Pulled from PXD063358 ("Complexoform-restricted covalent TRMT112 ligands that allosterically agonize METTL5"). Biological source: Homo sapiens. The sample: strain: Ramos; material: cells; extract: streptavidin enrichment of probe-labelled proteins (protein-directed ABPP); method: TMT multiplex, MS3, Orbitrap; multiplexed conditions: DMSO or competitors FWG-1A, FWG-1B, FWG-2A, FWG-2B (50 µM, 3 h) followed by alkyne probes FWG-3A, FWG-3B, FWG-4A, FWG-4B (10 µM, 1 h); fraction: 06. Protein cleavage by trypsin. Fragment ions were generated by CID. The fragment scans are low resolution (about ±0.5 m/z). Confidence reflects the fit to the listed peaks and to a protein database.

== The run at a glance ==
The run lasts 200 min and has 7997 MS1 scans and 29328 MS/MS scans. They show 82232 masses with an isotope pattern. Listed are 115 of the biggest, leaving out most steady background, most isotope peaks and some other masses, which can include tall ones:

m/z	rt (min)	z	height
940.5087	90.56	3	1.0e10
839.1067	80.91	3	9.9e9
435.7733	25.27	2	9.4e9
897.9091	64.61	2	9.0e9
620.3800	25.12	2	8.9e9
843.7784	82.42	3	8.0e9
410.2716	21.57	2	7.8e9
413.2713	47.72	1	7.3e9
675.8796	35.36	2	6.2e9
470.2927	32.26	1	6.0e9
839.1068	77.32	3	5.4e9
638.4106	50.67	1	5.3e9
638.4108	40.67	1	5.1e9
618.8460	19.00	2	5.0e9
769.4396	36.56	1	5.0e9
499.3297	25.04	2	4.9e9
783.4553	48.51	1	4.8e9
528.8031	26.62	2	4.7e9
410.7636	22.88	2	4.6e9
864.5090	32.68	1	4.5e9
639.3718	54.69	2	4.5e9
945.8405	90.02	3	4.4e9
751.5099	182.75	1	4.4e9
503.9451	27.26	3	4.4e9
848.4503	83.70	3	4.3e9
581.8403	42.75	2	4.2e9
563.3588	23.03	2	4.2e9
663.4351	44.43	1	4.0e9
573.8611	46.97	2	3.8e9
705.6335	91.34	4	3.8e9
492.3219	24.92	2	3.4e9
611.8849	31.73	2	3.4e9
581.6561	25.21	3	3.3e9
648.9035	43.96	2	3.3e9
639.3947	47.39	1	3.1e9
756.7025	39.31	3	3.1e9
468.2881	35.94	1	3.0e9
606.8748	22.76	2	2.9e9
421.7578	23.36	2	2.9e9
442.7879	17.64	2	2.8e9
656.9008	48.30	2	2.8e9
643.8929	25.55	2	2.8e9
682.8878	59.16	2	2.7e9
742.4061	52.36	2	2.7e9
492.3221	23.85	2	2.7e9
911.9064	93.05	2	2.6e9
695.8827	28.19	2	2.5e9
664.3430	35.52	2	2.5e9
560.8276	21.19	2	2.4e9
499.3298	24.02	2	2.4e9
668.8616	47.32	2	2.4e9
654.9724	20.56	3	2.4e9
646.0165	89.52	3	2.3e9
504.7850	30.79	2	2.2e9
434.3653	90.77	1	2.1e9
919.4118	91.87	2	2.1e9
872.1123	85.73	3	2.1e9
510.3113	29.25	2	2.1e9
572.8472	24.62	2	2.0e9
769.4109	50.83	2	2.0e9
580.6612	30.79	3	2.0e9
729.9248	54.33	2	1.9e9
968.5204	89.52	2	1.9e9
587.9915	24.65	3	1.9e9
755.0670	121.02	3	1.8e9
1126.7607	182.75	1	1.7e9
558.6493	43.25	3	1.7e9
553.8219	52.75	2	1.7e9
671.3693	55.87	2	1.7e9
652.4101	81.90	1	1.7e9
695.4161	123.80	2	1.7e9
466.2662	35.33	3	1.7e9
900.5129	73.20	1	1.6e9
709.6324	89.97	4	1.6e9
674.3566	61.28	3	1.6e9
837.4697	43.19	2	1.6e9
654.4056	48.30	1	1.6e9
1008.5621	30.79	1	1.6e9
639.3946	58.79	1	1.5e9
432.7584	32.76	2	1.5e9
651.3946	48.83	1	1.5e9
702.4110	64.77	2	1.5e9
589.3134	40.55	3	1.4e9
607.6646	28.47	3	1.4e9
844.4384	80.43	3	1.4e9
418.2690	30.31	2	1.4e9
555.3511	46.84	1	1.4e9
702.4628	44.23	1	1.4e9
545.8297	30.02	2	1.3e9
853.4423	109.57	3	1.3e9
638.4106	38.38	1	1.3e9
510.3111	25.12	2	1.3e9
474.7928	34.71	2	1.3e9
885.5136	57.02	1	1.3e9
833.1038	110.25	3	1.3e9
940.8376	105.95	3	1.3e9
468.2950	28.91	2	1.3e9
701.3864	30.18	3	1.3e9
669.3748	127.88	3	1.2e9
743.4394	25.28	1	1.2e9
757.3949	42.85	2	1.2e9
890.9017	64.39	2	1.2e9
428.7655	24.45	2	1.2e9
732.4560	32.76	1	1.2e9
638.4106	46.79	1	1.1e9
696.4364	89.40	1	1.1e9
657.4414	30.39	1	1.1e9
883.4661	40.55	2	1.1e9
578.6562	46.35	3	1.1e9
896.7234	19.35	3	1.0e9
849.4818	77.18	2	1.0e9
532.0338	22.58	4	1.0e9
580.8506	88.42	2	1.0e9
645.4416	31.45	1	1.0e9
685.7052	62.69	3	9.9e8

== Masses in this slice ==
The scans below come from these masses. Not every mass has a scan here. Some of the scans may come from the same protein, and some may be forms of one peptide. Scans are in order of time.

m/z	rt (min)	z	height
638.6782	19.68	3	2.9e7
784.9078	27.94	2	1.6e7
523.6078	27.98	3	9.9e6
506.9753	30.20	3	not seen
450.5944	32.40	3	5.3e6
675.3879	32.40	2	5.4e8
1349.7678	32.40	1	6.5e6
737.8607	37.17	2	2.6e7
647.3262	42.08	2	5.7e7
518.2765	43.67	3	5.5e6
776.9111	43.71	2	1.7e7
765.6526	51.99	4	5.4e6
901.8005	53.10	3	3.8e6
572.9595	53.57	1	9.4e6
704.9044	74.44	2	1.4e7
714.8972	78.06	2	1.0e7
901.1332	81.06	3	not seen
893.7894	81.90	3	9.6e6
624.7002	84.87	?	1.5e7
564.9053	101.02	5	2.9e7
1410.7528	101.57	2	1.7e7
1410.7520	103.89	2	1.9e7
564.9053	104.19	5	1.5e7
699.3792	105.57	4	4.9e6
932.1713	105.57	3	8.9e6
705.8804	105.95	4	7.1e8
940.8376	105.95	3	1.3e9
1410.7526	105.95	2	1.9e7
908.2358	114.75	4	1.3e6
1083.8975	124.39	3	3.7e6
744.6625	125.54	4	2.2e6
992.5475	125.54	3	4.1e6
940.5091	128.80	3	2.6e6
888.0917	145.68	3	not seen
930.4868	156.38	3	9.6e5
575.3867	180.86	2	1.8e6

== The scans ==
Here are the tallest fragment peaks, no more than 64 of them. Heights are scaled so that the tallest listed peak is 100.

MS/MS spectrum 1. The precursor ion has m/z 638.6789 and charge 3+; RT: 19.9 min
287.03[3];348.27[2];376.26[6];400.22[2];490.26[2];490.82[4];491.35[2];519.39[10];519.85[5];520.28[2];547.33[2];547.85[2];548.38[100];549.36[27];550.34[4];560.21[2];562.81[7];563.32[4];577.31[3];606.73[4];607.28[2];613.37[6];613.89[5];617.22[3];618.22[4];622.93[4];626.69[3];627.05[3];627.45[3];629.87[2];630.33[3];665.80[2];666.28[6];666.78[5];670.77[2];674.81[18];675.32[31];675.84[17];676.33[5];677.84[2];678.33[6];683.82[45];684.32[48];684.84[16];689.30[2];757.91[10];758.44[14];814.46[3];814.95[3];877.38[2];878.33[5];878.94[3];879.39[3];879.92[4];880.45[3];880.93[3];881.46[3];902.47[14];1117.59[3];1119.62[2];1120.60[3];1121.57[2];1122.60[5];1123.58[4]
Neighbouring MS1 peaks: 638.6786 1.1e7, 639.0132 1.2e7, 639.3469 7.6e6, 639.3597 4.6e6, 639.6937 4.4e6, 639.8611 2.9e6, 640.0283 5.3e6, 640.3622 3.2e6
Plausible peptides:
  NGDIC[Carbamidomethyl]ETSGK[TMTpro]PK[TMTpro] (almost certain)
From: Survival motor neuron protein (SMN1, Q16637)
Explained peaks: 287.03 is b3 | 400.22 is b4 | 519.39 is y4++ | 548.38 is y2 | 549.36 is y2 13C | 560.21 is b5 | 613.37 is y6++ | 674.81 is b10-H2O++ | 684.32 is b10++ | 689.30 is b6 | 757.91 is y8++ | 814.46 is y9++ | 877.38 is b8

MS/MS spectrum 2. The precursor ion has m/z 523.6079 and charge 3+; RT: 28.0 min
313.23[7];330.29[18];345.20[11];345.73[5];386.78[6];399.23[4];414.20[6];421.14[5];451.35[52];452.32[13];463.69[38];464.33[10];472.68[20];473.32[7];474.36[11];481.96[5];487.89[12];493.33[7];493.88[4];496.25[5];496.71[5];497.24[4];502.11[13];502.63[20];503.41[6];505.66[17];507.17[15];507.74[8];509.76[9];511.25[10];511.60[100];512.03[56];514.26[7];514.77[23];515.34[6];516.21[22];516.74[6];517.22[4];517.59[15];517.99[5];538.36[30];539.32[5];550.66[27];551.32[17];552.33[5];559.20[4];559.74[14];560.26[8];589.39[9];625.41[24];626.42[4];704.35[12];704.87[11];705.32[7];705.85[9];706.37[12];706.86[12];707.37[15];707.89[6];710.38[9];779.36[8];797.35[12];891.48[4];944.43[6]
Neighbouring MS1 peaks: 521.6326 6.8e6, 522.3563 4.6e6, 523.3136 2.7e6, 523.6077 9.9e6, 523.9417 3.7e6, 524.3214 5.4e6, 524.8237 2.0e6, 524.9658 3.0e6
Plausible peptides:
  [TMTpro]-M[Oxidation]EESFSSK[TMTpro] (almost certain)
From: Lamina-associated polypeptide 2, isoforms beta/gamma (TMPO, P42167)
Explained peaks: 313.23 is y3++ | 386.78 is y4++ | 399.23 is b4++ | 451.35 is y1 | 463.69 is b5-H2O++ | 472.68 is b5++ | 516.21 is b6++ | 517.59 is precursor-H2O+++ | 538.36 is y2 | 539.32 is y2 13C | 559.74 is b7++ or y7++ | 625.41 is y3 | 626.42 is y3 13C | 710.38 is b3 | 779.36 is b4-H2O | 797.35 is b4 | 944.43 is b5

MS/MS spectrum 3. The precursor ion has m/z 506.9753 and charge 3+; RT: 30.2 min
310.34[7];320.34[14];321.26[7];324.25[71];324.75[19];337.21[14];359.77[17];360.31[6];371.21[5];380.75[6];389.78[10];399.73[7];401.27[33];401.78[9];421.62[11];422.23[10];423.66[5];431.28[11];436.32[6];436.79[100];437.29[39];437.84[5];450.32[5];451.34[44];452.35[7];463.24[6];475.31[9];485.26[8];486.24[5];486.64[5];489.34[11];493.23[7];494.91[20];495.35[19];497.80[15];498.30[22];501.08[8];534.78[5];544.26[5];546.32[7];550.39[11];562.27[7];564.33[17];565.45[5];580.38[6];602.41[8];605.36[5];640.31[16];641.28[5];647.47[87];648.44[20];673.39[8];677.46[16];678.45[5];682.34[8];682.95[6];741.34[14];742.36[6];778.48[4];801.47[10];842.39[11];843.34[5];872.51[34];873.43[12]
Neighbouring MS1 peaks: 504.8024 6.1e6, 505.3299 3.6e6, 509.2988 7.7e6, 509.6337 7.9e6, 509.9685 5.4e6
Plausible peptides:
  [TMTpro]-EPAAQAPVK[TMTpro] (almost certain)
From: Immunoglobulin delta heavy chain (P0DOX3) (or a close relative)
Explained peaks: 324.25 is y3++ | 337.21 is b4++ | 359.77 is y4++ | 401.27 is b5++ | 436.79 is b6++ | 451.34 is y1 | 452.35 is y1 13C | 485.26 is b7++ | 494.91 is y7++ | 550.39 is y2 | 602.41 is b3 | 647.47 is y3 | 648.44 is y3 13C | 673.39 is b4 | 801.47 is b5 | 872.51 is b6 | 873.43 is b6 13C

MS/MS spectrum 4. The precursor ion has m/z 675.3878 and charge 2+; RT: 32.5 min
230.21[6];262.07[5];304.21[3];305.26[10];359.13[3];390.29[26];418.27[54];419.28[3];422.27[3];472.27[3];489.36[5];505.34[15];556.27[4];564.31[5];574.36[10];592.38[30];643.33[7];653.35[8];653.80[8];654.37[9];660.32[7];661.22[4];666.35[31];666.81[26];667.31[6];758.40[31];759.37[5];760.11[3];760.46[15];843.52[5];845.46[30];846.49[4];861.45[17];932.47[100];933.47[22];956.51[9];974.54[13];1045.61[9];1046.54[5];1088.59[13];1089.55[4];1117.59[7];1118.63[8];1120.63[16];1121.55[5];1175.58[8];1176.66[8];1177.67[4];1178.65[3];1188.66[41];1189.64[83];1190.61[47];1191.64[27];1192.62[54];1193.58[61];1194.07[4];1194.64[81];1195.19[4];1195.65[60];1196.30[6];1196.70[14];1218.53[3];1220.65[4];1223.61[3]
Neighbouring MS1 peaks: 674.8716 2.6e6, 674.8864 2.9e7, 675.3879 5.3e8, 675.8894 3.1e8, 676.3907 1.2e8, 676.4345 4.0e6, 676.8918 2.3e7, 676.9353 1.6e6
Plausible peptides:
  [TMTpro]-LSSPATLNSR (almost certain)
From: Trypsin (P00761, Sus scrofa), a common contaminant
Explained peaks: 262.07 is y2 | 359.13 is y3-NH3 | 390.29 is a1 | 418.27 is b1 | 419.28 is b1 13C | 472.27 is y4-NH3 | 489.36 is y4 | 505.34 is b2 | 564.31 is a3 | 574.36 is b3-H2O | 592.38 is b3 | 643.33 is y6-H2O | 666.35 is precursor-H2O++ | 758.40 is y7 | 759.37 is y7 13C | 760.46 is b5 | 843.52 is b6-H2O | 845.46 is y8 | 846.49 is y8 13C | 861.45 is b6 | 932.47 is y9 | 933.47 is y9 13C | 956.51 is b7-H2O | 974.54 is b7 | 1088.59 is b8 | 1089.55 is b8 13C | 1175.58 is b9

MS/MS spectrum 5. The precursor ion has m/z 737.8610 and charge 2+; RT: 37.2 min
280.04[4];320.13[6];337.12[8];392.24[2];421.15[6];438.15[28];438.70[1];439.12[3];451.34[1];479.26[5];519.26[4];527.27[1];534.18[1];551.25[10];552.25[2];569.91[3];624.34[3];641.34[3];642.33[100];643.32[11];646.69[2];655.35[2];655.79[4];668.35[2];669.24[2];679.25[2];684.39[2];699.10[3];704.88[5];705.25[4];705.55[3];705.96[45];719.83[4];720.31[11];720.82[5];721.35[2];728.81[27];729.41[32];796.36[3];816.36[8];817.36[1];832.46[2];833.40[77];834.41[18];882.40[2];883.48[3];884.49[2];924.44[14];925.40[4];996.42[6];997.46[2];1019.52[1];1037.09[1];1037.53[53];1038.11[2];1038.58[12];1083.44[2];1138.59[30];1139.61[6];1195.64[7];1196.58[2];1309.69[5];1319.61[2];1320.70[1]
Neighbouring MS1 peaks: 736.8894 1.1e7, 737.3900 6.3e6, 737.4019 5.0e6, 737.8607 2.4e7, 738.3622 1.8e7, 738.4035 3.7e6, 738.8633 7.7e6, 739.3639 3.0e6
Plausible peptides:
  [TMTpro]-SSYPGQITGNM[Oxidation] (almost certain)
From: Trypsin (P00761, Sus scrofa), a common contaminant
Explained peaks: 280.04 is y2 | 320.13 is y3-NH3 | 337.12 is y3 | 392.24 is b1 | 421.15 is y4-NH3 | 438.15 is y4 | 479.26 is b2 | 551.25 is y5 | 552.25 is y5 13C | 624.34 is b3-H2O | 642.33 is b3 | 643.32 is b3 13C | 728.81 is precursor-H2O++ | 796.36 is b5 | 816.36 is y8-NH3 | 817.36 is y8-NH3 13C | 833.40 is y8 | 834.41 is y8 13C | 924.44 is b6 | 925.40 is b6 13C | 996.42 is y9 | 997.46 is y9 13C | 1019.52 is b7-H2O | 1037.53 is b7 | 1083.44 is y10 | 1138.59 is b8 | 1139.61 is b8 13C | 1195.64 is b9 | 1196.58 is b9 13C | 1309.69 is b10

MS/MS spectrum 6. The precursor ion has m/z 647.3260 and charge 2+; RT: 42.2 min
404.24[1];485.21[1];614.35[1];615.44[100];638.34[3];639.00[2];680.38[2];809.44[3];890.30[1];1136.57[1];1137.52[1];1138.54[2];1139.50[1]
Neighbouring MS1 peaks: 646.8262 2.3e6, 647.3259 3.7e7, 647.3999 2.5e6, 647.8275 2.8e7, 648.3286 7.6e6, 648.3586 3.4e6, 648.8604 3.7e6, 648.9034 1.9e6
Plausible peptides:
  [TMTpro]-VFEEYM[Oxidation]R (highly likely)
From: Thioredoxin reductase-like selenoprotein T (SELENOT, P62341)
Explained peaks: 404.24 is b1 | 485.21 is y3 | 638.34 is precursor-H2O++ | 680.38 is b3 | 809.44 is b4

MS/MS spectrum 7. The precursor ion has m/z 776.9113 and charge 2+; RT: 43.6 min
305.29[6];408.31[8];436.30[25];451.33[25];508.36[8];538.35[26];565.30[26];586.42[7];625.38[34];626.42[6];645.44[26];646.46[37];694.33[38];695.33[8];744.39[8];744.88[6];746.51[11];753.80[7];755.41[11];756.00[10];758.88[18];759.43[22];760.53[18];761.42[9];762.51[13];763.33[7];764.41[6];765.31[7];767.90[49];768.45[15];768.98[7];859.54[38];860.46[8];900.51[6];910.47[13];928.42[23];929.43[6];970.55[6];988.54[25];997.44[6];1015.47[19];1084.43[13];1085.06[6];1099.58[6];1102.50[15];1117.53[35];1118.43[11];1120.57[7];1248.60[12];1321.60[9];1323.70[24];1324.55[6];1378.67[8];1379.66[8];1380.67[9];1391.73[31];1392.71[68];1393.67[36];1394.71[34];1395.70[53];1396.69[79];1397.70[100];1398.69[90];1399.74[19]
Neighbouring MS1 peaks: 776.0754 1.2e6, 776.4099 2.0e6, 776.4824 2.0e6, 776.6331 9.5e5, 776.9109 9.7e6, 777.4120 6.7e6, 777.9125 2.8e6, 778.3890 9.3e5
Relative to scan 2, the neutral mass is about 15.99 Da lighter. Shared peaks include that scan's y1, y2 and y3. Shifted by that mass: scan 2's b3 to 694.33, b5 to 928.42.
Plausible peptides:
  [TMTpro]-MEESFSSK[TMTpro] (almost certain)
From: Lamina-associated polypeptide 2, isoforms beta/gamma (TMPO, P42167)
Explained peaks: 408.31 is a1 | 436.30 is b1 | 451.33 is y1 | 538.35 is y2 | 565.30 is b2 | 625.38 is y3 | 626.42 is y3 13C | 694.33 is b3 | 695.33 is b3 13C | 755.41 is y4-NH3 | 767.90 is precursor-H2O++ | 859.54 is y5 | 860.46 is y5 13C | 900.51 is a5 | 910.47 is b5-H2O | 928.42 is b5 | 929.43 is b5 13C | 970.55 is y6-H2O | 988.54 is y6 | 997.44 is b6-H2O | 1015.47 is b6 | 1084.43 is b7-H2O | 1099.58 is y7-H2O | 1102.50 is b7 | 1117.53 is y7 | 1118.43 is y7 13C

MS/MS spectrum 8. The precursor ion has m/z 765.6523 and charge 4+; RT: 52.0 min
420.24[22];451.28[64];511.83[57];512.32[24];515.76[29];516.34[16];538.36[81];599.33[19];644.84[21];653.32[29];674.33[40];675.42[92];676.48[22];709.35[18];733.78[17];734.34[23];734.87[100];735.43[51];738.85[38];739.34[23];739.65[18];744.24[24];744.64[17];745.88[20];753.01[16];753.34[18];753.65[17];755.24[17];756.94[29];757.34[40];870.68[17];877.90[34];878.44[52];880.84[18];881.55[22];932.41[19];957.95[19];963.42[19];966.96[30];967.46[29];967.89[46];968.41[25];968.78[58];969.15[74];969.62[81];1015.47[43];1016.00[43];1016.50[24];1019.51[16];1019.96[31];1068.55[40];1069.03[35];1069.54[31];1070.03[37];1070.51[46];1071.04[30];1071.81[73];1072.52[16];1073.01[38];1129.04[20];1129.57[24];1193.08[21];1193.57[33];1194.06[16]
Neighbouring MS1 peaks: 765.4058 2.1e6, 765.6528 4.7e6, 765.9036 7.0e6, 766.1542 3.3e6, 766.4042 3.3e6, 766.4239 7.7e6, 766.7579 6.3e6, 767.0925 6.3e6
Plausible peptides:
  [TMTpro]-DIGK[TMTpro]PEVEYDC[Carbamidomethyl]DNLQHSK[TMTpro] (almost certain)
From: Isoform Beta of E3 ubiquitin-protein ligase TRIM33 (TRIM33, Q9UPN9-2) (or a close relative)
Explained peaks: 420.24 is b1 | 451.28 is y1 | 511.83 is b4++ | 515.76 is y6++ | 538.36 is y2 | 653.32 is y8++ | 675.42 is y3 | 676.48 is y3 13C | 738.85 is b8++ | 870.68 is b17+++ | 878.44 is b10++ | 957.95 is b11++ | 1015.47 is b12++ | 1019.96 is y14++ | 1072.52 is b13++ | 1129.04 is b14++ | 1193.57 is b15++

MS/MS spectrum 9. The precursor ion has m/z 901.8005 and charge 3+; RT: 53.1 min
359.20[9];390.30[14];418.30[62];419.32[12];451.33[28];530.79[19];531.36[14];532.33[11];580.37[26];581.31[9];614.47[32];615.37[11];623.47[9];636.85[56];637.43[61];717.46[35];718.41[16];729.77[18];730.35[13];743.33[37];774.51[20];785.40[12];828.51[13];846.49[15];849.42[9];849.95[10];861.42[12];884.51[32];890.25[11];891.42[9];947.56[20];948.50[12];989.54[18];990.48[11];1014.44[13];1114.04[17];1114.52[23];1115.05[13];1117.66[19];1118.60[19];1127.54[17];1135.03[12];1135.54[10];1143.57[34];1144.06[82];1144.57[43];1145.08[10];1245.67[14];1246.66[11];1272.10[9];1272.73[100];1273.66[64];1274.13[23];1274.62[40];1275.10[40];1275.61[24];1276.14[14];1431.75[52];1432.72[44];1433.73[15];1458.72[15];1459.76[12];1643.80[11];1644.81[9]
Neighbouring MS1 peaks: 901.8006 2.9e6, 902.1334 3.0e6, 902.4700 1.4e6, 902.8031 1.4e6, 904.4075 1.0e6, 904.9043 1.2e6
Plausible peptides:
  [TMTpro]-LPVC[Carbamidomethyl]SQQQGEPDLTEHEK[TMTpro] (almost certain)
From: Coiled-coil domain-containing protein 97 (CCDC97, Q96F63)
Explained peaks: 390.30 is a1 | 418.30 is b1 | 419.32 is b1 13C | 451.33 is y1 | 530.79 is y6++ | 580.37 is y2 | 581.31 is y2 13C | 614.47 is b3 | 615.37 is b3 13C | 623.47 is b8++ | 636.85 is y8++ | 717.46 is y3 | 718.41 is y3 13C | 729.77 is y10++ | 774.51 is b4 | 828.51 is y4-H2O | 846.49 is y4 | 861.42 is b5 | 947.56 is y5 | 948.50 is y5 13C | 989.54 is b6 | 990.48 is b6 13C | 1117.66 is b7 | 1127.54 is b17++ | 1143.57 is y17++ | 1245.67 is b8 | 1246.66 is b8 13C | 1272.73 is y8 | 1273.66 is y8 13C | 1431.75 is b10 | 1432.72 is b10 13C | 1458.72 is y10 | 1459.76 is y10 13C | 1643.80 is b12 | 1644.81 is b12 13C

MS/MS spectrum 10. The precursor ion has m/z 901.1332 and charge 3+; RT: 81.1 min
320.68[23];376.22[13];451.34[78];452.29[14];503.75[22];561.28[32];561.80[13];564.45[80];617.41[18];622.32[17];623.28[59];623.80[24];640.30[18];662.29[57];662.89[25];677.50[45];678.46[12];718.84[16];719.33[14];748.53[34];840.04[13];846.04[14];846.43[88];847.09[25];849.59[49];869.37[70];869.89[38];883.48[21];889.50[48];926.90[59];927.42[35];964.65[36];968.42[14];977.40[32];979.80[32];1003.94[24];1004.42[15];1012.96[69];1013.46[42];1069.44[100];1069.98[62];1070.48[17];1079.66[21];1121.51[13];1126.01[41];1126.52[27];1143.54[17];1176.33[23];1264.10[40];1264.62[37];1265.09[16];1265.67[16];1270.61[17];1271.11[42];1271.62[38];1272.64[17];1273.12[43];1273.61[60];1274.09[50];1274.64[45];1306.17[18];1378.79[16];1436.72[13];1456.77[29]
Plausible peptides:
  [TMTpro]-RGTGQSDDSDIWDDTALIK[TMTpro] (almost certain)
From: Survival motor neuron protein (SMN1, Q16637)
Explained peaks: 451.34 is y1 | 452.29 is y1 13C | 503.75 is b7++ | 561.28 is b8++ | 564.45 is y2 | 662.29 is b10++ | 677.50 is y3 | 678.46 is y3 13C | 718.84 is b11++ | 748.53 is y4 | 849.59 is y5 | 869.37 is b13++ | 926.90 is b14++ | 964.65 is y6 | 968.42 is b15-H2O++ | 977.40 is b15++ | 1003.94 is b16-H2O++ | 1012.96 is b16++ | 1069.44 is b17++ | 1079.66 is y7 | 1121.51 is b8 or y18++ | 1126.01 is b18++ | 1378.79 is y9 | 1436.72 is b11

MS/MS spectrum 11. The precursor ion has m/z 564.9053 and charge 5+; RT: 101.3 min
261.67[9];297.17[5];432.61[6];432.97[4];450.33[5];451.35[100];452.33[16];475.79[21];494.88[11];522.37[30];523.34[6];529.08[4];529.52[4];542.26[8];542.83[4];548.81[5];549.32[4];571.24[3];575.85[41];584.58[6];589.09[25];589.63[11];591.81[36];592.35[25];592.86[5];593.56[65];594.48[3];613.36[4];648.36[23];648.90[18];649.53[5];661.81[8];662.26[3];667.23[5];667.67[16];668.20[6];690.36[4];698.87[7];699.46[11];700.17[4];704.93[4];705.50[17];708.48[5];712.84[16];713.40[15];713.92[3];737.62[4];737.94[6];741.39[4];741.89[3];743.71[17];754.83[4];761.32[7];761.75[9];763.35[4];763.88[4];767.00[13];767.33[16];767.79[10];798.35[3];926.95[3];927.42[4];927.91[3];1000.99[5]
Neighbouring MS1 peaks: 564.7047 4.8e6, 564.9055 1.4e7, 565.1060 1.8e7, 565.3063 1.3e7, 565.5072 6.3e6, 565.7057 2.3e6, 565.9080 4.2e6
Plausible peptides:
  [TMTpro]-LGEHNIDVLEGNEQFIN[Deamidated]AAK[TMTpro] (more likely than not)
  [TMTpro]-LGEHNIDVLEGNEQ[Deamidated]FINAAK[TMTpro] (less likely)
From: Trypsin (P00761, Sus scrofa), a common contaminant
Explained peaks, taking the likeliest candidate: 261.67 is y2++ | 451.35 is y1 | 452.33 is y1 13C | 522.37 is y2 | 523.34 is y2 13C | 591.81 is b8++ | 593.56 is y3 | 594.48 is y3 13C | 648.36 is b9++ | 708.48 is y4 | 712.84 is b10++

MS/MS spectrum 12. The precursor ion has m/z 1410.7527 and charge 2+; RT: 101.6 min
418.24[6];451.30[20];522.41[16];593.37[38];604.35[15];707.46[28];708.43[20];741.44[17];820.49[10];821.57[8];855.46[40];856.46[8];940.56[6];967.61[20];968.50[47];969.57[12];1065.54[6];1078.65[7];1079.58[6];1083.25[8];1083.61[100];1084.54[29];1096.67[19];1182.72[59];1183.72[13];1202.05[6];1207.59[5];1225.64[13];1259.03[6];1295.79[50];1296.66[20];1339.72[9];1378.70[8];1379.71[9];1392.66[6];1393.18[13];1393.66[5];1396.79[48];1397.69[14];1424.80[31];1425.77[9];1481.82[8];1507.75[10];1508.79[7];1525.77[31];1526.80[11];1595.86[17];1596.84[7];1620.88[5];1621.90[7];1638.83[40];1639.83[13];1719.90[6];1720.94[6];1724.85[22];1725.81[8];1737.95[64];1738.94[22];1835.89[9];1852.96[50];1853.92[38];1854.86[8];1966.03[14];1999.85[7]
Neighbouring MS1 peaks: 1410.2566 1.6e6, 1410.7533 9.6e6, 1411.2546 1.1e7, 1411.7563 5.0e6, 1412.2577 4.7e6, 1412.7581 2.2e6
Plausible peptides:
  [TMTpro]-LGEHNIDVLEGNEQFIN[Deamidated]AAK[TMTpro] (about even)
  [TMTpro]-LGEHNIDVLEGNEQ[Deamidated]FINAAK[TMTpro] (about even)
From: Trypsin (P00761, Sus scrofa), a common contaminant
Explained peaks, taking the likeliest candidate: 418.24 is b1 | 451.30 is y1 | 522.41 is y2 | 593.37 is y3 | 604.35 is b3 | 708.43 is y4 | 741.44 is b4 | 855.46 is b5 | 856.46 is b5 13C | 940.56 is a6 | 968.50 is y6 or b6 | 1065.54 is b7-H2O | 1078.65 is y7-H2O | 1083.61 is b7 | 1084.54 is b7 13C | 1096.67 is y7 | 1182.72 is b8 | 1183.72 is b8 13C | 1202.05 is y19++ | 1207.59 is y8-H2O | 1225.64 is y8 | 1295.79 is b9 | 1296.66 is b9 13C | 1339.72 is y9 | 1378.70 is y10-H2O | 1379.71 is y10-NH3 | 1396.79 is y10 | 1397.69 is y10 13C | 1424.80 is b10 | 1425.77 is b10 13C | 1481.82 is b11 | 1507.75 is y11-H2O | 1525.77 is y11 | 1526.80 is y11 13C | 1595.86 is b12 | 1596.84 is b12 13C | 1620.88 is y12-H2O | 1621.90 is y12-NH3 | 1638.83 is y12 | 1639.83 is y12 13C | 1719.90 is y13-H2O | 1724.85 is b13 | 1725.81 is b13 13C | 1737.95 is y13 | 1738.94 is y13 13C | 1835.89 is b14-NH3 | 1852.96 is y14 | 1853.92 is y14 13C | 1966.03 is y15

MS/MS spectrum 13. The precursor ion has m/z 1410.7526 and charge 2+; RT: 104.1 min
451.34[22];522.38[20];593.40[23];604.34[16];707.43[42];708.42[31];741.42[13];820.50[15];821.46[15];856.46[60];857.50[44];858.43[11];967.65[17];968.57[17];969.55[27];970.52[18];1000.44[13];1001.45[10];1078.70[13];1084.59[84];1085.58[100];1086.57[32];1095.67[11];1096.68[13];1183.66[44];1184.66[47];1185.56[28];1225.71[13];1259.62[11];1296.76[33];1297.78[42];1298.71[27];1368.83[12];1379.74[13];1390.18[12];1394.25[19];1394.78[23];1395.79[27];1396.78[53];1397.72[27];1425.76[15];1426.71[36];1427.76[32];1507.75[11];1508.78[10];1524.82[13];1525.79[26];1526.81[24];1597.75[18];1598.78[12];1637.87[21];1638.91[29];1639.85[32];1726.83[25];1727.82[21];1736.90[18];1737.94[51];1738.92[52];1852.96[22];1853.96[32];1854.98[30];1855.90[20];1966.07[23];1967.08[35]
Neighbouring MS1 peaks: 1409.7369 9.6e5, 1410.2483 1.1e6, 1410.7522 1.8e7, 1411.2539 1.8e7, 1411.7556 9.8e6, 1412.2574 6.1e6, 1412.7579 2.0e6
Plausible peptides:
  [TMTpro]-LGEHN[Deamidated]IDVLEGNEQFINAAK[TMTpro] (highly likely)
From: Trypsin (P00761, Sus scrofa), a common contaminant
Explained peaks: 451.34 is y1 | 522.38 is y2 | 593.40 is y3 | 604.34 is b3 | 707.43 is y4 | 741.42 is b4 | 820.50 is y5 | 856.46 is b5 | 967.65 is y6 | 969.55 is b6 | 970.52 is b6 13C | 1078.70 is y7-NH3 | 1084.59 is b7 | 1095.67 is y7 | 1183.66 is b8 | 1296.76 is b9 | 1395.79 is y10 | 1425.76 is b10 | 1507.75 is y11-NH3 | 1508.78 is y11-NH3 13C | 1524.82 is y11 | 1637.87 is y12 | 1736.90 is y13 | 1853.96 is b14 | 1854.98 is b14 13C

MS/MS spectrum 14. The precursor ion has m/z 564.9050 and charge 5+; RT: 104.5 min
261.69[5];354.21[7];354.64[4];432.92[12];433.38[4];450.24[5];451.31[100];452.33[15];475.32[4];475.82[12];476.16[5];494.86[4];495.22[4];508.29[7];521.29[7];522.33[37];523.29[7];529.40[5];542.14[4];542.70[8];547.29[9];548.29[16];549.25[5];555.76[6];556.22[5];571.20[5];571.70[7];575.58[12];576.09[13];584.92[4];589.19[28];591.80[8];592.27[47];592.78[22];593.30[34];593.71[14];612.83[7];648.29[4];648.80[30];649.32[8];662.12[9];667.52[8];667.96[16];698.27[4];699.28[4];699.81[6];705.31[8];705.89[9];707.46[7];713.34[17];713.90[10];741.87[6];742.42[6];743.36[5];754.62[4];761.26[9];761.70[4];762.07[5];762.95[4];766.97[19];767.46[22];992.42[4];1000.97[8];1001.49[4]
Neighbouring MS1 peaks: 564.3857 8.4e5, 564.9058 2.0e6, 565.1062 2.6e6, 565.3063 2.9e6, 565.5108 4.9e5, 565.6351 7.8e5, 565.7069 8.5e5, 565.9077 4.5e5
Plausible peptides:
  [TMTpro]-LGEHN[Deamidated]IDVLEGNEQFINAAK[TMTpro] (about even)
From: Trypsin (P00761, Sus scrofa), a common contaminant, if the peptide is right
Explained peaks: 451.31 is y1 | 452.33 is y1 13C | 475.32 is b2 | 522.33 is y2 | 523.29 is y2 13C | 548.29 is y7++ | 592.27 is b8++ | 648.80 is b9++ | 707.46 is y4 | 713.34 is b10++ or a4 | 741.87 is b11++ | 1000.97 is b15++

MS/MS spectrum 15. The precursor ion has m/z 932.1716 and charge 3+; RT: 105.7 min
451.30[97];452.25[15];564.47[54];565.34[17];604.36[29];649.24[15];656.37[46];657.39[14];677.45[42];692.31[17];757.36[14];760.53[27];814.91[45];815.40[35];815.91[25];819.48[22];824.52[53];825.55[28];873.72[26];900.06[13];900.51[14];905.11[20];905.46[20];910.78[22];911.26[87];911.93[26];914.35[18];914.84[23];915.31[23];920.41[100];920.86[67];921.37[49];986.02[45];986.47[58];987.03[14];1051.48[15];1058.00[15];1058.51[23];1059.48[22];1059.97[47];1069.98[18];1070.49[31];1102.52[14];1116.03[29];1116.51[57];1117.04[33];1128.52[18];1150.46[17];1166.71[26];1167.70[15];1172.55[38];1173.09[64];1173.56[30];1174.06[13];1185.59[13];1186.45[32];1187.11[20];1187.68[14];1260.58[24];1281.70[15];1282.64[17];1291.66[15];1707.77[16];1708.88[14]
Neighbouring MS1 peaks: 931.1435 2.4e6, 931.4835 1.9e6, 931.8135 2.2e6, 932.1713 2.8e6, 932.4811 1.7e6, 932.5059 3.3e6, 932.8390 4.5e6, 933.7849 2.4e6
Plausible peptides:
  [TMTpro]-ITHPNFNGNTLDNDIM[Oxidation]LIK[TMTpro] (almost certain)
From: Trypsin (P00761, Sus scrofa), a common contaminant
Explained peaks: 451.30 is y1 | 452.25 is y1 13C | 564.47 is y2 | 565.34 is y2 13C | 656.37 is b3 | 657.39 is b3 13C | 677.45 is y3 | 692.31 is b10-NH3++ or b10-H2O++ | 757.36 is b11++ | 814.91 is b12++ | 824.52 is y4 | 825.55 is y4 13C | 920.41 is b14-H2O++ | 986.47 is b15++ | 1059.97 is b16++ | 1070.49 is y16++ | 1116.51 is b17++ | 1128.52 is b7 | 1166.71 is y7 | 1167.70 is y7 13C | 1173.09 is b18++ | 1185.59 is b8 | 1281.70 is y8 | 1282.64 is b9-NH3

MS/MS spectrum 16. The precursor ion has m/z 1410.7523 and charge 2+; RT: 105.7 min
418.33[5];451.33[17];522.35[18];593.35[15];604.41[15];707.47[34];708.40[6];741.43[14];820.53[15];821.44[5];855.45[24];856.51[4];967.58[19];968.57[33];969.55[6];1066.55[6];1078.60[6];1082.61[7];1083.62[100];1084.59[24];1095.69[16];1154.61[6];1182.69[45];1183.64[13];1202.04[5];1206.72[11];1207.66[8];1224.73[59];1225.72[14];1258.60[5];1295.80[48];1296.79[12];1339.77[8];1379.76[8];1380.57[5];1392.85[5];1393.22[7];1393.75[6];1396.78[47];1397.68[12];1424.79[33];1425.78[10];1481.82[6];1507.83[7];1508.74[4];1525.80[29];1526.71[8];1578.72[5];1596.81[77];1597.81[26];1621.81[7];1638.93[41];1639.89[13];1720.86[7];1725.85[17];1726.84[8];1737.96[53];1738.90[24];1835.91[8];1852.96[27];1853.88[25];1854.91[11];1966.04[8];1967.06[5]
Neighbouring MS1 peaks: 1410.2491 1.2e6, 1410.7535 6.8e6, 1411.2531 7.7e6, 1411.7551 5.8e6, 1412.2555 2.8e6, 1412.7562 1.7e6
Same precursor as scan 13, but 2 min later. A modification may sit on another residue here, which would move the fragments between the two sites. Recurring here: that scan's b4, y1, y2, y3, y4, y5, y6 and y7.
Plausible peptides:
  [TMTpro]-LGEHNIDVLEGN[Deamidated]EQFINAAK[TMTpro] (almost certain)
From: Trypsin (P00761, Sus scrofa), a common contaminant
Explained peaks: 418.33 is b1 | 451.33 is y1 | 522.35 is y2 | 593.35 is y3 | 604.41 is b3 | 707.47 is y4 | 708.40 is y4 13C | 741.43 is b4 | 820.53 is y5 | 821.44 is y5 13C | 855.45 is b5 | 856.51 is b5 13C | 967.58 is y6 | 968.57 is b6 | 969.55 is b6 13C | 1066.55 is b7-NH3 | 1078.60 is y7-NH3 | 1083.62 is b7 | 1084.59 is b7 13C | 1095.69 is y7 | 1154.61 is a8 | 1182.69 is b8 | 1183.64 is b8 13C | 1202.04 is y19++ | 1206.72 is y8-H2O | 1224.73 is y8 | 1225.72 is y8 13C | 1295.80 is b9 | 1296.79 is b9 13C | 1339.77 is y9 | 1379.76 is y10-NH3 | 1380.57 is y10-NH3 13C | 1396.78 is y10 | 1397.68 is y10 13C | 1424.79 is b10 | 1425.78 is b10 13C | 1481.82 is b11 | 1507.83 is y11-H2O | 1525.80 is y11 | 1526.71 is y11 13C | 1578.72 is b12-H2O | 1596.81 is b12 | 1597.81 is b12 13C | 1621.81 is y12-NH3 | 1638.93 is y12 | 1639.89 is y12 13C | 1720.86 is y13-NH3 | 1725.85 is b13 | 1726.84 is b13 13C | 1737.96 is y13 | 1738.90 is y13 13C | 1852.96 is y14 | 1966.04 is y15 | 1967.06 is y15 13C

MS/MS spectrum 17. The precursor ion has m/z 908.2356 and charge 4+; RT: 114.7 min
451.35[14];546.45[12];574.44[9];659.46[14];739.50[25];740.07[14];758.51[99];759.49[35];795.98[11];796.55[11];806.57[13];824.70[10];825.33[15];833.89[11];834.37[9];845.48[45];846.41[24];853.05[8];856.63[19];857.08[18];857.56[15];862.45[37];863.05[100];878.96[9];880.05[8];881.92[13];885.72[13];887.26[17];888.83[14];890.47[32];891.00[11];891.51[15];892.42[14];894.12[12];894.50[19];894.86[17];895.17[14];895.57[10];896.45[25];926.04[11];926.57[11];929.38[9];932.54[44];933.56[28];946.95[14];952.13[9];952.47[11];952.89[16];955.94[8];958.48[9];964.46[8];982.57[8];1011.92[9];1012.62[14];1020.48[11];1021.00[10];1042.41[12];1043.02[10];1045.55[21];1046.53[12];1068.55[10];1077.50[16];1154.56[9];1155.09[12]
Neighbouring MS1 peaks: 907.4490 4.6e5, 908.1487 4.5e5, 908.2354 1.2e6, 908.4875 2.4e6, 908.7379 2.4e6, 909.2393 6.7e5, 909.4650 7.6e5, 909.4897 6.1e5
Against scan 4, the neutral mass is about 2280.15 Da heavier. Recurring here: that scan's y7, y8 and y9.
Plausible peptides:
  IITHPNFNGNTLDNDIM[Oxidation]LIK[TMTpro]LSSPATLNSR (highly likely)
From: Trypsin (P00761, Sus scrofa), a common contaminant
Explained peaks: 758.51 is y7 | 759.49 is y7 13C | 833.89 is b15++ | 845.48 is y8 | 846.41 is y8 13C | 862.45 is b20+++ | 890.47 is b16++ | 932.54 is y9 | 933.56 is y9 13C | 982.57 is y15++ | 1020.48 is b18++ | 1045.55 is y10 | 1046.53 is y10 13C

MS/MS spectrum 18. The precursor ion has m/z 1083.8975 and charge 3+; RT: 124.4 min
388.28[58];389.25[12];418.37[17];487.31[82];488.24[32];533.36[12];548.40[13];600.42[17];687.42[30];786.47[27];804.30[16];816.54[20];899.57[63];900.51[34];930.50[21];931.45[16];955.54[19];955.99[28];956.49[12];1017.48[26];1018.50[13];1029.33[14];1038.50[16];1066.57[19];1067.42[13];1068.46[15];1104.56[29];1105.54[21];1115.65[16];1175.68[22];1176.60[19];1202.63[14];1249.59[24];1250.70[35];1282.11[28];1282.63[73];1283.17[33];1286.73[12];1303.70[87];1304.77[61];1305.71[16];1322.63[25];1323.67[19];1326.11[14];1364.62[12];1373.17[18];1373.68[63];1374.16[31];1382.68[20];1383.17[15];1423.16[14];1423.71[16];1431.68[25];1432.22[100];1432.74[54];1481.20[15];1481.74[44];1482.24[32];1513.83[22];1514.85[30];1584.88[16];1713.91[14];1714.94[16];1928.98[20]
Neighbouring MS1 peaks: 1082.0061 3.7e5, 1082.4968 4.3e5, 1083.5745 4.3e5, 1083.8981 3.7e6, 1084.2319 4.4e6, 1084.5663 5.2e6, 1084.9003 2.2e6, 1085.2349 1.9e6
Plausible peptides:
  [TMTpro]-IDGPVISESTPIAETIM[Oxidation]ASSNESLVVNR (almost certain)
From: Lamina-associated polypeptide 2, isoforms beta/gamma (TMPO, P42167)
Explained peaks: 388.28 is y3 | 389.25 is y3 13C | 418.37 is b1 | 487.31 is y4 | 488.24 is y4 13C | 533.36 is b2 | 600.42 is y5 | 687.42 is y6 or b4 | 786.47 is b5 | 816.54 is y7 | 899.57 is b6 | 900.51 is b6 13C | 930.50 is y8 | 931.45 is y8 13C | 955.54 is b16-H2O++ | 1017.48 is y9 | 1018.50 is y9 13C | 1029.33 is b17-H2O++ | 1038.50 is b17++ | 1068.46 is y20++ | 1104.56 is y10 | 1105.54 is y10 13C | 1115.65 is b8 | 1175.68 is y11 | 1176.60 is y11 13C | 1202.63 is b9 | 1282.11 is y24++ or b22++ | 1303.70 is b10 | 1304.77 is b10 13C | 1322.63 is y12 | 1323.67 is y12 13C | 1326.11 is b23++ | 1373.17 is b24-H2O++ | 1382.68 is b24++ or b11-H2O | 1432.22 is b25++ | 1481.74 is b26++ | 1513.83 is b12 | 1584.88 is b13 | 1713.91 is b14 | 1714.94 is b14 13C | 1928.98 is y18-H2O

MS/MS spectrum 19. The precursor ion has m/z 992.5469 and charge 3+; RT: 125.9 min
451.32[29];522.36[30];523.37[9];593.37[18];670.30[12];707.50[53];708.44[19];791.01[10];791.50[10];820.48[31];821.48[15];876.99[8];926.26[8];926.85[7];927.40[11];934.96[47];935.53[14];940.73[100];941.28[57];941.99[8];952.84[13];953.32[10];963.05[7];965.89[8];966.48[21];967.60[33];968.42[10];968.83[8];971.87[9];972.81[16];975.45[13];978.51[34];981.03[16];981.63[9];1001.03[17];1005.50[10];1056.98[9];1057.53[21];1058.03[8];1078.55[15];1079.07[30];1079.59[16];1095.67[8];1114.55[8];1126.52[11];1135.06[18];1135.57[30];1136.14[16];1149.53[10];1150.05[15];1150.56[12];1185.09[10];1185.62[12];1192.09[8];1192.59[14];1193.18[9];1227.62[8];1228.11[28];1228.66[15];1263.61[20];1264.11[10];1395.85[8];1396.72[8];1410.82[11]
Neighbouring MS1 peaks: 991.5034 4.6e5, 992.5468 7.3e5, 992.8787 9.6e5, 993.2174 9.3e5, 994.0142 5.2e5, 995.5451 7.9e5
Relative to scan 13, the neutral mass is about 155.13 Da heavier. Recurring here: that scan's y1, y2, y3, y4, y5, y6, y7 and y10.
Plausible peptides:
  [TMTpro]-RLGEHNIDVLEGNEQFINAAK[TMTpro] (almost certain)
From: Trypsin (P00761, Sus scrofa), a common contaminant
Explained peaks: 451.32 is y1 | 522.36 is y2 | 523.37 is y2 13C | 593.37 is y3 | 707.50 is y4 | 708.44 is y4 13C | 791.01 is b11++ | 820.48 is y5 | 821.48 is y5 13C | 926.26 is y14++ | 940.73 is b14++ | 967.60 is y6 | 968.42 is y6 13C | 1005.50 is b15++ | 1078.55 is b16++ or y7-NH3 | 1095.67 is y7 | 1135.57 is b17++ | 1192.09 is b18++ | 1228.11 is b19++ | 1263.61 is b20++ | 1395.85 is y10 | 1396.72 is y10 13C

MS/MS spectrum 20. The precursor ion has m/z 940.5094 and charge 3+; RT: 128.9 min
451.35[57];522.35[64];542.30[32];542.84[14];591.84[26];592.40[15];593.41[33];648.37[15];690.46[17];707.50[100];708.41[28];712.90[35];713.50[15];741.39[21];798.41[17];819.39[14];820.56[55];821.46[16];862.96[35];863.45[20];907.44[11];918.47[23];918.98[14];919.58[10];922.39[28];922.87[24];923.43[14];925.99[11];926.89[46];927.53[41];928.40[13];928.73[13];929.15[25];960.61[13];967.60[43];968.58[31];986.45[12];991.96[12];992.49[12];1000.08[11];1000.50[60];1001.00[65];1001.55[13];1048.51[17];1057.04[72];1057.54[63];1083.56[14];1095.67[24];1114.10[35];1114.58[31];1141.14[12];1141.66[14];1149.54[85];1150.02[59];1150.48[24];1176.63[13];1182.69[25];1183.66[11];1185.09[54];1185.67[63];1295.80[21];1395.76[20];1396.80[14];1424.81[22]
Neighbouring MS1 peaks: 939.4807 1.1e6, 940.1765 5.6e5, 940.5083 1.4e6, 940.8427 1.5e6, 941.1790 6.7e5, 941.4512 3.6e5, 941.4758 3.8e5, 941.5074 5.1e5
Against scan 16, this peptide measures about 0.98 Da lighter. Shared peaks include that scan's b10, y1, y2, y3, y4, y5, y6 and y7.
Plausible peptides:
  [TMTpro]-LGEHNIDVLEGNEQFINAAK[TMTpro] (almost certain)
From: Trypsin (P00761, Sus scrofa), a common contaminant
Explained peaks: 451.35 is y1 | 522.35 is y2 | 542.30 is b7++ | 591.84 is b8++ | 593.41 is y3 | 648.37 is b9++ | 690.46 is y4-NH3 | 707.50 is y4 | 708.41 is y4 13C | 712.90 is b10++ | 741.39 is b4 or b11++ | 798.41 is b12++ | 819.39 is y12++ | 820.56 is y5 | 821.46 is y5 13C | 862.96 is b13++ | 926.89 is b14++ or y14++ | 967.60 is y6 | 1001.00 is b15++ | 1057.04 is b16++ | 1083.56 is b7 | 1095.67 is y7 | 1114.10 is b17++ | 1149.54 is b18++ | 1182.69 is b8 | 1183.66 is b8 13C | 1185.09 is b19++ | 1295.80 is b9 | 1395.76 is y10 | 1396.80 is y10 13C | 1424.81 is b10

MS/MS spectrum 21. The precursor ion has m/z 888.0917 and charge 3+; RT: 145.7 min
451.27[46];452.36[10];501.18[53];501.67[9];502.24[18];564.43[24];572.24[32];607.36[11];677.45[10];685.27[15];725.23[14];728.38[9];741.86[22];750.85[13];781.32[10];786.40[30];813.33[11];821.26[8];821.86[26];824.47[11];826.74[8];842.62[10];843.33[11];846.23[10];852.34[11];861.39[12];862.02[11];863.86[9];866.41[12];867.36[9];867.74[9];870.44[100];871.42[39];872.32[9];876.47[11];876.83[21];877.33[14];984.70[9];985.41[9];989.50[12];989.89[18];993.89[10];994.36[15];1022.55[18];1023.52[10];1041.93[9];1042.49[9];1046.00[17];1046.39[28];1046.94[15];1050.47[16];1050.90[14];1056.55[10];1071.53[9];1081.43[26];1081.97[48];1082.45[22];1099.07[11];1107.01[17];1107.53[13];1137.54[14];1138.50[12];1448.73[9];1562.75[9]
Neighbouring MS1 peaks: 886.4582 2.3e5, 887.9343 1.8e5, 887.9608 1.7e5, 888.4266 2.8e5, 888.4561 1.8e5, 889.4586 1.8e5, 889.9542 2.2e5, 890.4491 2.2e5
Plausible peptides:
  [TMTpro]-MEYFFDPDVLTEGELAPNDR (highly likely)
From: Terminal uridylyltransferase 7 (TUT7, Q5VYS8)
Explained peaks: 501.18 is y4 | 572.24 is y5 | 685.27 is y6 | 728.38 is b3 | 781.32 is b10++ | 871.42 is y8 | 872.32 is y8 13C | 989.89 is b14++ | 1022.55 is b5 | 1023.52 is b5 13C | 1046.00 is b15++ | 1081.97 is b16++ | 1137.54 is b6 | 1138.50 is b6 13C | 1448.73 is b9

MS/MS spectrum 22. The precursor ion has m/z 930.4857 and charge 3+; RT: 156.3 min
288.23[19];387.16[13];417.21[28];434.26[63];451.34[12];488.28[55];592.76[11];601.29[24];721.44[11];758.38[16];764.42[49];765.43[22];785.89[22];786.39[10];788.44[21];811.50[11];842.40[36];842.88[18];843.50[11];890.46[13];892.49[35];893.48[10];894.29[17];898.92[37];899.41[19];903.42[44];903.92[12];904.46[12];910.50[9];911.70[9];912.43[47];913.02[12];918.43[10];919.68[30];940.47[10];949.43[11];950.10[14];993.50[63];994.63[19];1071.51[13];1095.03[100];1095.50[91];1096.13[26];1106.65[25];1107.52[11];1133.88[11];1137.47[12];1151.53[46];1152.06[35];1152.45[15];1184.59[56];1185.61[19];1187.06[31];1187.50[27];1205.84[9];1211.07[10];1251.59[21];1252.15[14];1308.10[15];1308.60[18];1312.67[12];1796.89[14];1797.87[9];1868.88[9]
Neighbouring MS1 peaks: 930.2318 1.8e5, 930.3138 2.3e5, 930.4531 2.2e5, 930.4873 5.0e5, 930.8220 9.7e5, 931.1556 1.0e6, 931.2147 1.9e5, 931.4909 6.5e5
Plausible peptides:
  [TMTpro]-EPGEADPAIQEELITQYLAELR (almost certain)
From: Tubulin-specific chaperone D (TBCD, Q9BTW9)
Explained peaks: 288.23 is y2 | 417.21 is y3 | 434.26 is b1 | 488.28 is y4 | 592.76 is b9++ | 601.29 is y5 | 721.44 is b11++ | 764.42 is y6 | 765.43 is y6 13C | 785.89 is b12++ | 788.44 is b5 | 842.40 is b13++ | 892.49 is y7 | 893.48 is y7 13C | 898.92 is b14++ | 903.42 is b6 | 940.47 is b15-H2O++ | 949.43 is b15++ | 993.50 is y8 | 994.63 is y8 13C | 1071.51 is b8 | 1095.03 is b17++ | 1106.65 is y9 | 1107.52 is y9 13C | 1151.53 is b18++ | 1184.59 is b9 | 1185.61 is b9 13C | 1187.06 is b19++ | 1251.59 is b20++ | 1308.60 is b21++ | 1312.67 is b10 | 1796.89 is b14 | 1797.87 is b14 13C

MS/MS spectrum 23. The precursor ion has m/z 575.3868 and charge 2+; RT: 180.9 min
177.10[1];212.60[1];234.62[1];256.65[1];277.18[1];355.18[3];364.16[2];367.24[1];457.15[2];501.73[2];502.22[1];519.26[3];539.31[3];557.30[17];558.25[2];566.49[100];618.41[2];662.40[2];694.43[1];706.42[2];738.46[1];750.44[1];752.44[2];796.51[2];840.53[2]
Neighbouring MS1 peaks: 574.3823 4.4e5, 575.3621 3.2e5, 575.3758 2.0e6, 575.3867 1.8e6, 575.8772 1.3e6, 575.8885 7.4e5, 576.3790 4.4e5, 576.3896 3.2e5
Plausible peptides: unassigned

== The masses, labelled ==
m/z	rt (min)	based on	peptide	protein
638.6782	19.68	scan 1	NGDIC[Carbamidomethyl]ETSGK[TMTpro]PK[TMTpro]	SMN1
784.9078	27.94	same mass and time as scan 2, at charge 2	[TMTpro]-M[Oxidation]EESFSSK[TMTpro]	TMPO
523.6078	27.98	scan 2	[TMTpro]-M[Oxidation]EESFSSK[TMTpro]	TMPO
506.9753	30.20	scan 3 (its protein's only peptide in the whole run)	[TMTpro]-EPAAQAPVK[TMTpro]	Immunoglobulin delta heavy chain (P0DOX3) (or a close relative) (rests on one peptide)
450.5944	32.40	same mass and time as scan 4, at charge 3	[TMTpro]-LSSPATLNSR	Trypsin (P00761) of Sus scrofa, a contaminant
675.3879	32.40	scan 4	[TMTpro]-LSSPATLNSR	Trypsin (P00761) of Sus scrofa, a contaminant
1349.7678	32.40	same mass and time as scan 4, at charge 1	[TMTpro]-LSSPATLNSR	Trypsin (P00761) of Sus scrofa, a contaminant
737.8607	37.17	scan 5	[TMTpro]-SSYPGQITGNM[Oxidation]	Trypsin (P00761) of Sus scrofa, a contaminant
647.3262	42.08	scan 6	[TMTpro]-VFEEYM[Oxidation]R	SELENOT
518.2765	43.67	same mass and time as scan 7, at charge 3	[TMTpro]-MEESFSSK[TMTpro]	TMPO
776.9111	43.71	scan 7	[TMTpro]-MEESFSSK[TMTpro]	TMPO
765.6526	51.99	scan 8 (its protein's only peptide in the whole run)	[TMTpro]-DIGK[TMTpro]PEVEYDC[Carbamidomethyl]DNLQHSK[TMTpro]	TRIM33 (or a close relative) (rests on one peptide)
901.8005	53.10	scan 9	[TMTpro]-LPVC[Carbamidomethyl]SQQQGEPDLTEHEK[TMTpro]	CCDC97
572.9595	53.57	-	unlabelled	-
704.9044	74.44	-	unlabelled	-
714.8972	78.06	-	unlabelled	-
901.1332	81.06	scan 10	[TMTpro]-RGTGQSDDSDIWDDTALIK[TMTpro]	SMN1
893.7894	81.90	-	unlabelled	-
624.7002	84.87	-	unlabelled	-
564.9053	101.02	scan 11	[TMTpro]-LGEHNIDVLEGNEQFIN[Deamidated]AAK[TMTpro] (site uncertain)	Trypsin (P00761) of Sus scrofa, a contaminant
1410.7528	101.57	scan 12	[TMTpro]-LGEHNIDVLEGNEQFIN[Deamidated]AAK[TMTpro] (site uncertain)	Trypsin (P00761) of Sus scrofa, a contaminant
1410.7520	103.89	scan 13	[TMTpro]-LGEHN[Deamidated]IDVLEGNEQFINAAK[TMTpro]	Trypsin (P00761) of Sus scrofa, a contaminant
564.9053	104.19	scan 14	[TMTpro]-LGEHN[Deamidated]IDVLEGNEQFINAAK[TMTpro] (only a guess)	Trypsin (P00761) of Sus scrofa, a contaminant, if the peptide is right
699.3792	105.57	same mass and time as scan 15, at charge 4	[TMTpro]-ITHPNFNGNTLDNDIM[Oxidation]LIK[TMTpro]	Trypsin (P00761) of Sus scrofa, a contaminant
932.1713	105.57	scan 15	[TMTpro]-ITHPNFNGNTLDNDIM[Oxidation]LIK[TMTpro]	Trypsin (P00761) of Sus scrofa, a contaminant
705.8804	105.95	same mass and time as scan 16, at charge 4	[TMTpro]-LGEHNIDVLEGN[Deamidated]EQFINAAK[TMTpro]	Trypsin (P00761) of Sus scrofa, a contaminant
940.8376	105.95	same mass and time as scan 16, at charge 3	[TMTpro]-LGEHNIDVLEGN[Deamidated]EQFINAAK[TMTpro]	Trypsin (P00761) of Sus scrofa, a contaminant
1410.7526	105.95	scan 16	[TMTpro]-LGEHNIDVLEGN[Deamidated]EQFINAAK[TMTpro]	Trypsin (P00761) of Sus scrofa, a contaminant
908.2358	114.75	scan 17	IITHPNFNGNTLDNDIM[Oxidation]LIK[TMTpro]LSSPATLNSR	Trypsin (P00761) of Sus scrofa, a contaminant
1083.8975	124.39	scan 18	[TMTpro]-IDGPVISESTPIAETIM[Oxidation]ASSNESLVVNR	TMPO
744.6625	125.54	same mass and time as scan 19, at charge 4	[TMTpro]-RLGEHNIDVLEGNEQFINAAK[TMTpro]	Trypsin (P00761) of Sus scrofa, a contaminant
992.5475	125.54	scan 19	[TMTpro]-RLGEHNIDVLEGNEQFINAAK[TMTpro]	Trypsin (P00761) of Sus scrofa, a contaminant
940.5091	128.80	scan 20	[TMTpro]-LGEHNIDVLEGNEQFINAAK[TMTpro]	Trypsin (P00761) of Sus scrofa, a contaminant
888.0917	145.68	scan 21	[TMTpro]-MEYFFDPDVLTEGELAPNDR	TUT7
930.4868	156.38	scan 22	[TMTpro]-EPGEADPAIQEELITQYLAELR	TBCD
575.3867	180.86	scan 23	unlabelled	-

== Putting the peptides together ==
- Scans 1 and 10: 2 peptides of Survival motor neuron protein (SMN1, Q16637). These scans cover residues 23-41 and 56-67 of its 294 residues.
- Scans 2, 7 and 18: 2 peptides of Lamina-associated polypeptide 2, isoforms beta/gamma (TMPO, P42167). These scans cover residues 270-297 and 382-389 of its 454 residues.
- Scans 4, 5, 11, 12, 13, 15, 16, 17, 19 and 20: 6 peptides of Trypsin (P00761, Sus scrofa), a common contaminant. These scans cover residues 57-107 and 158-168 of its 231 residues. Scan 14 may belong here too.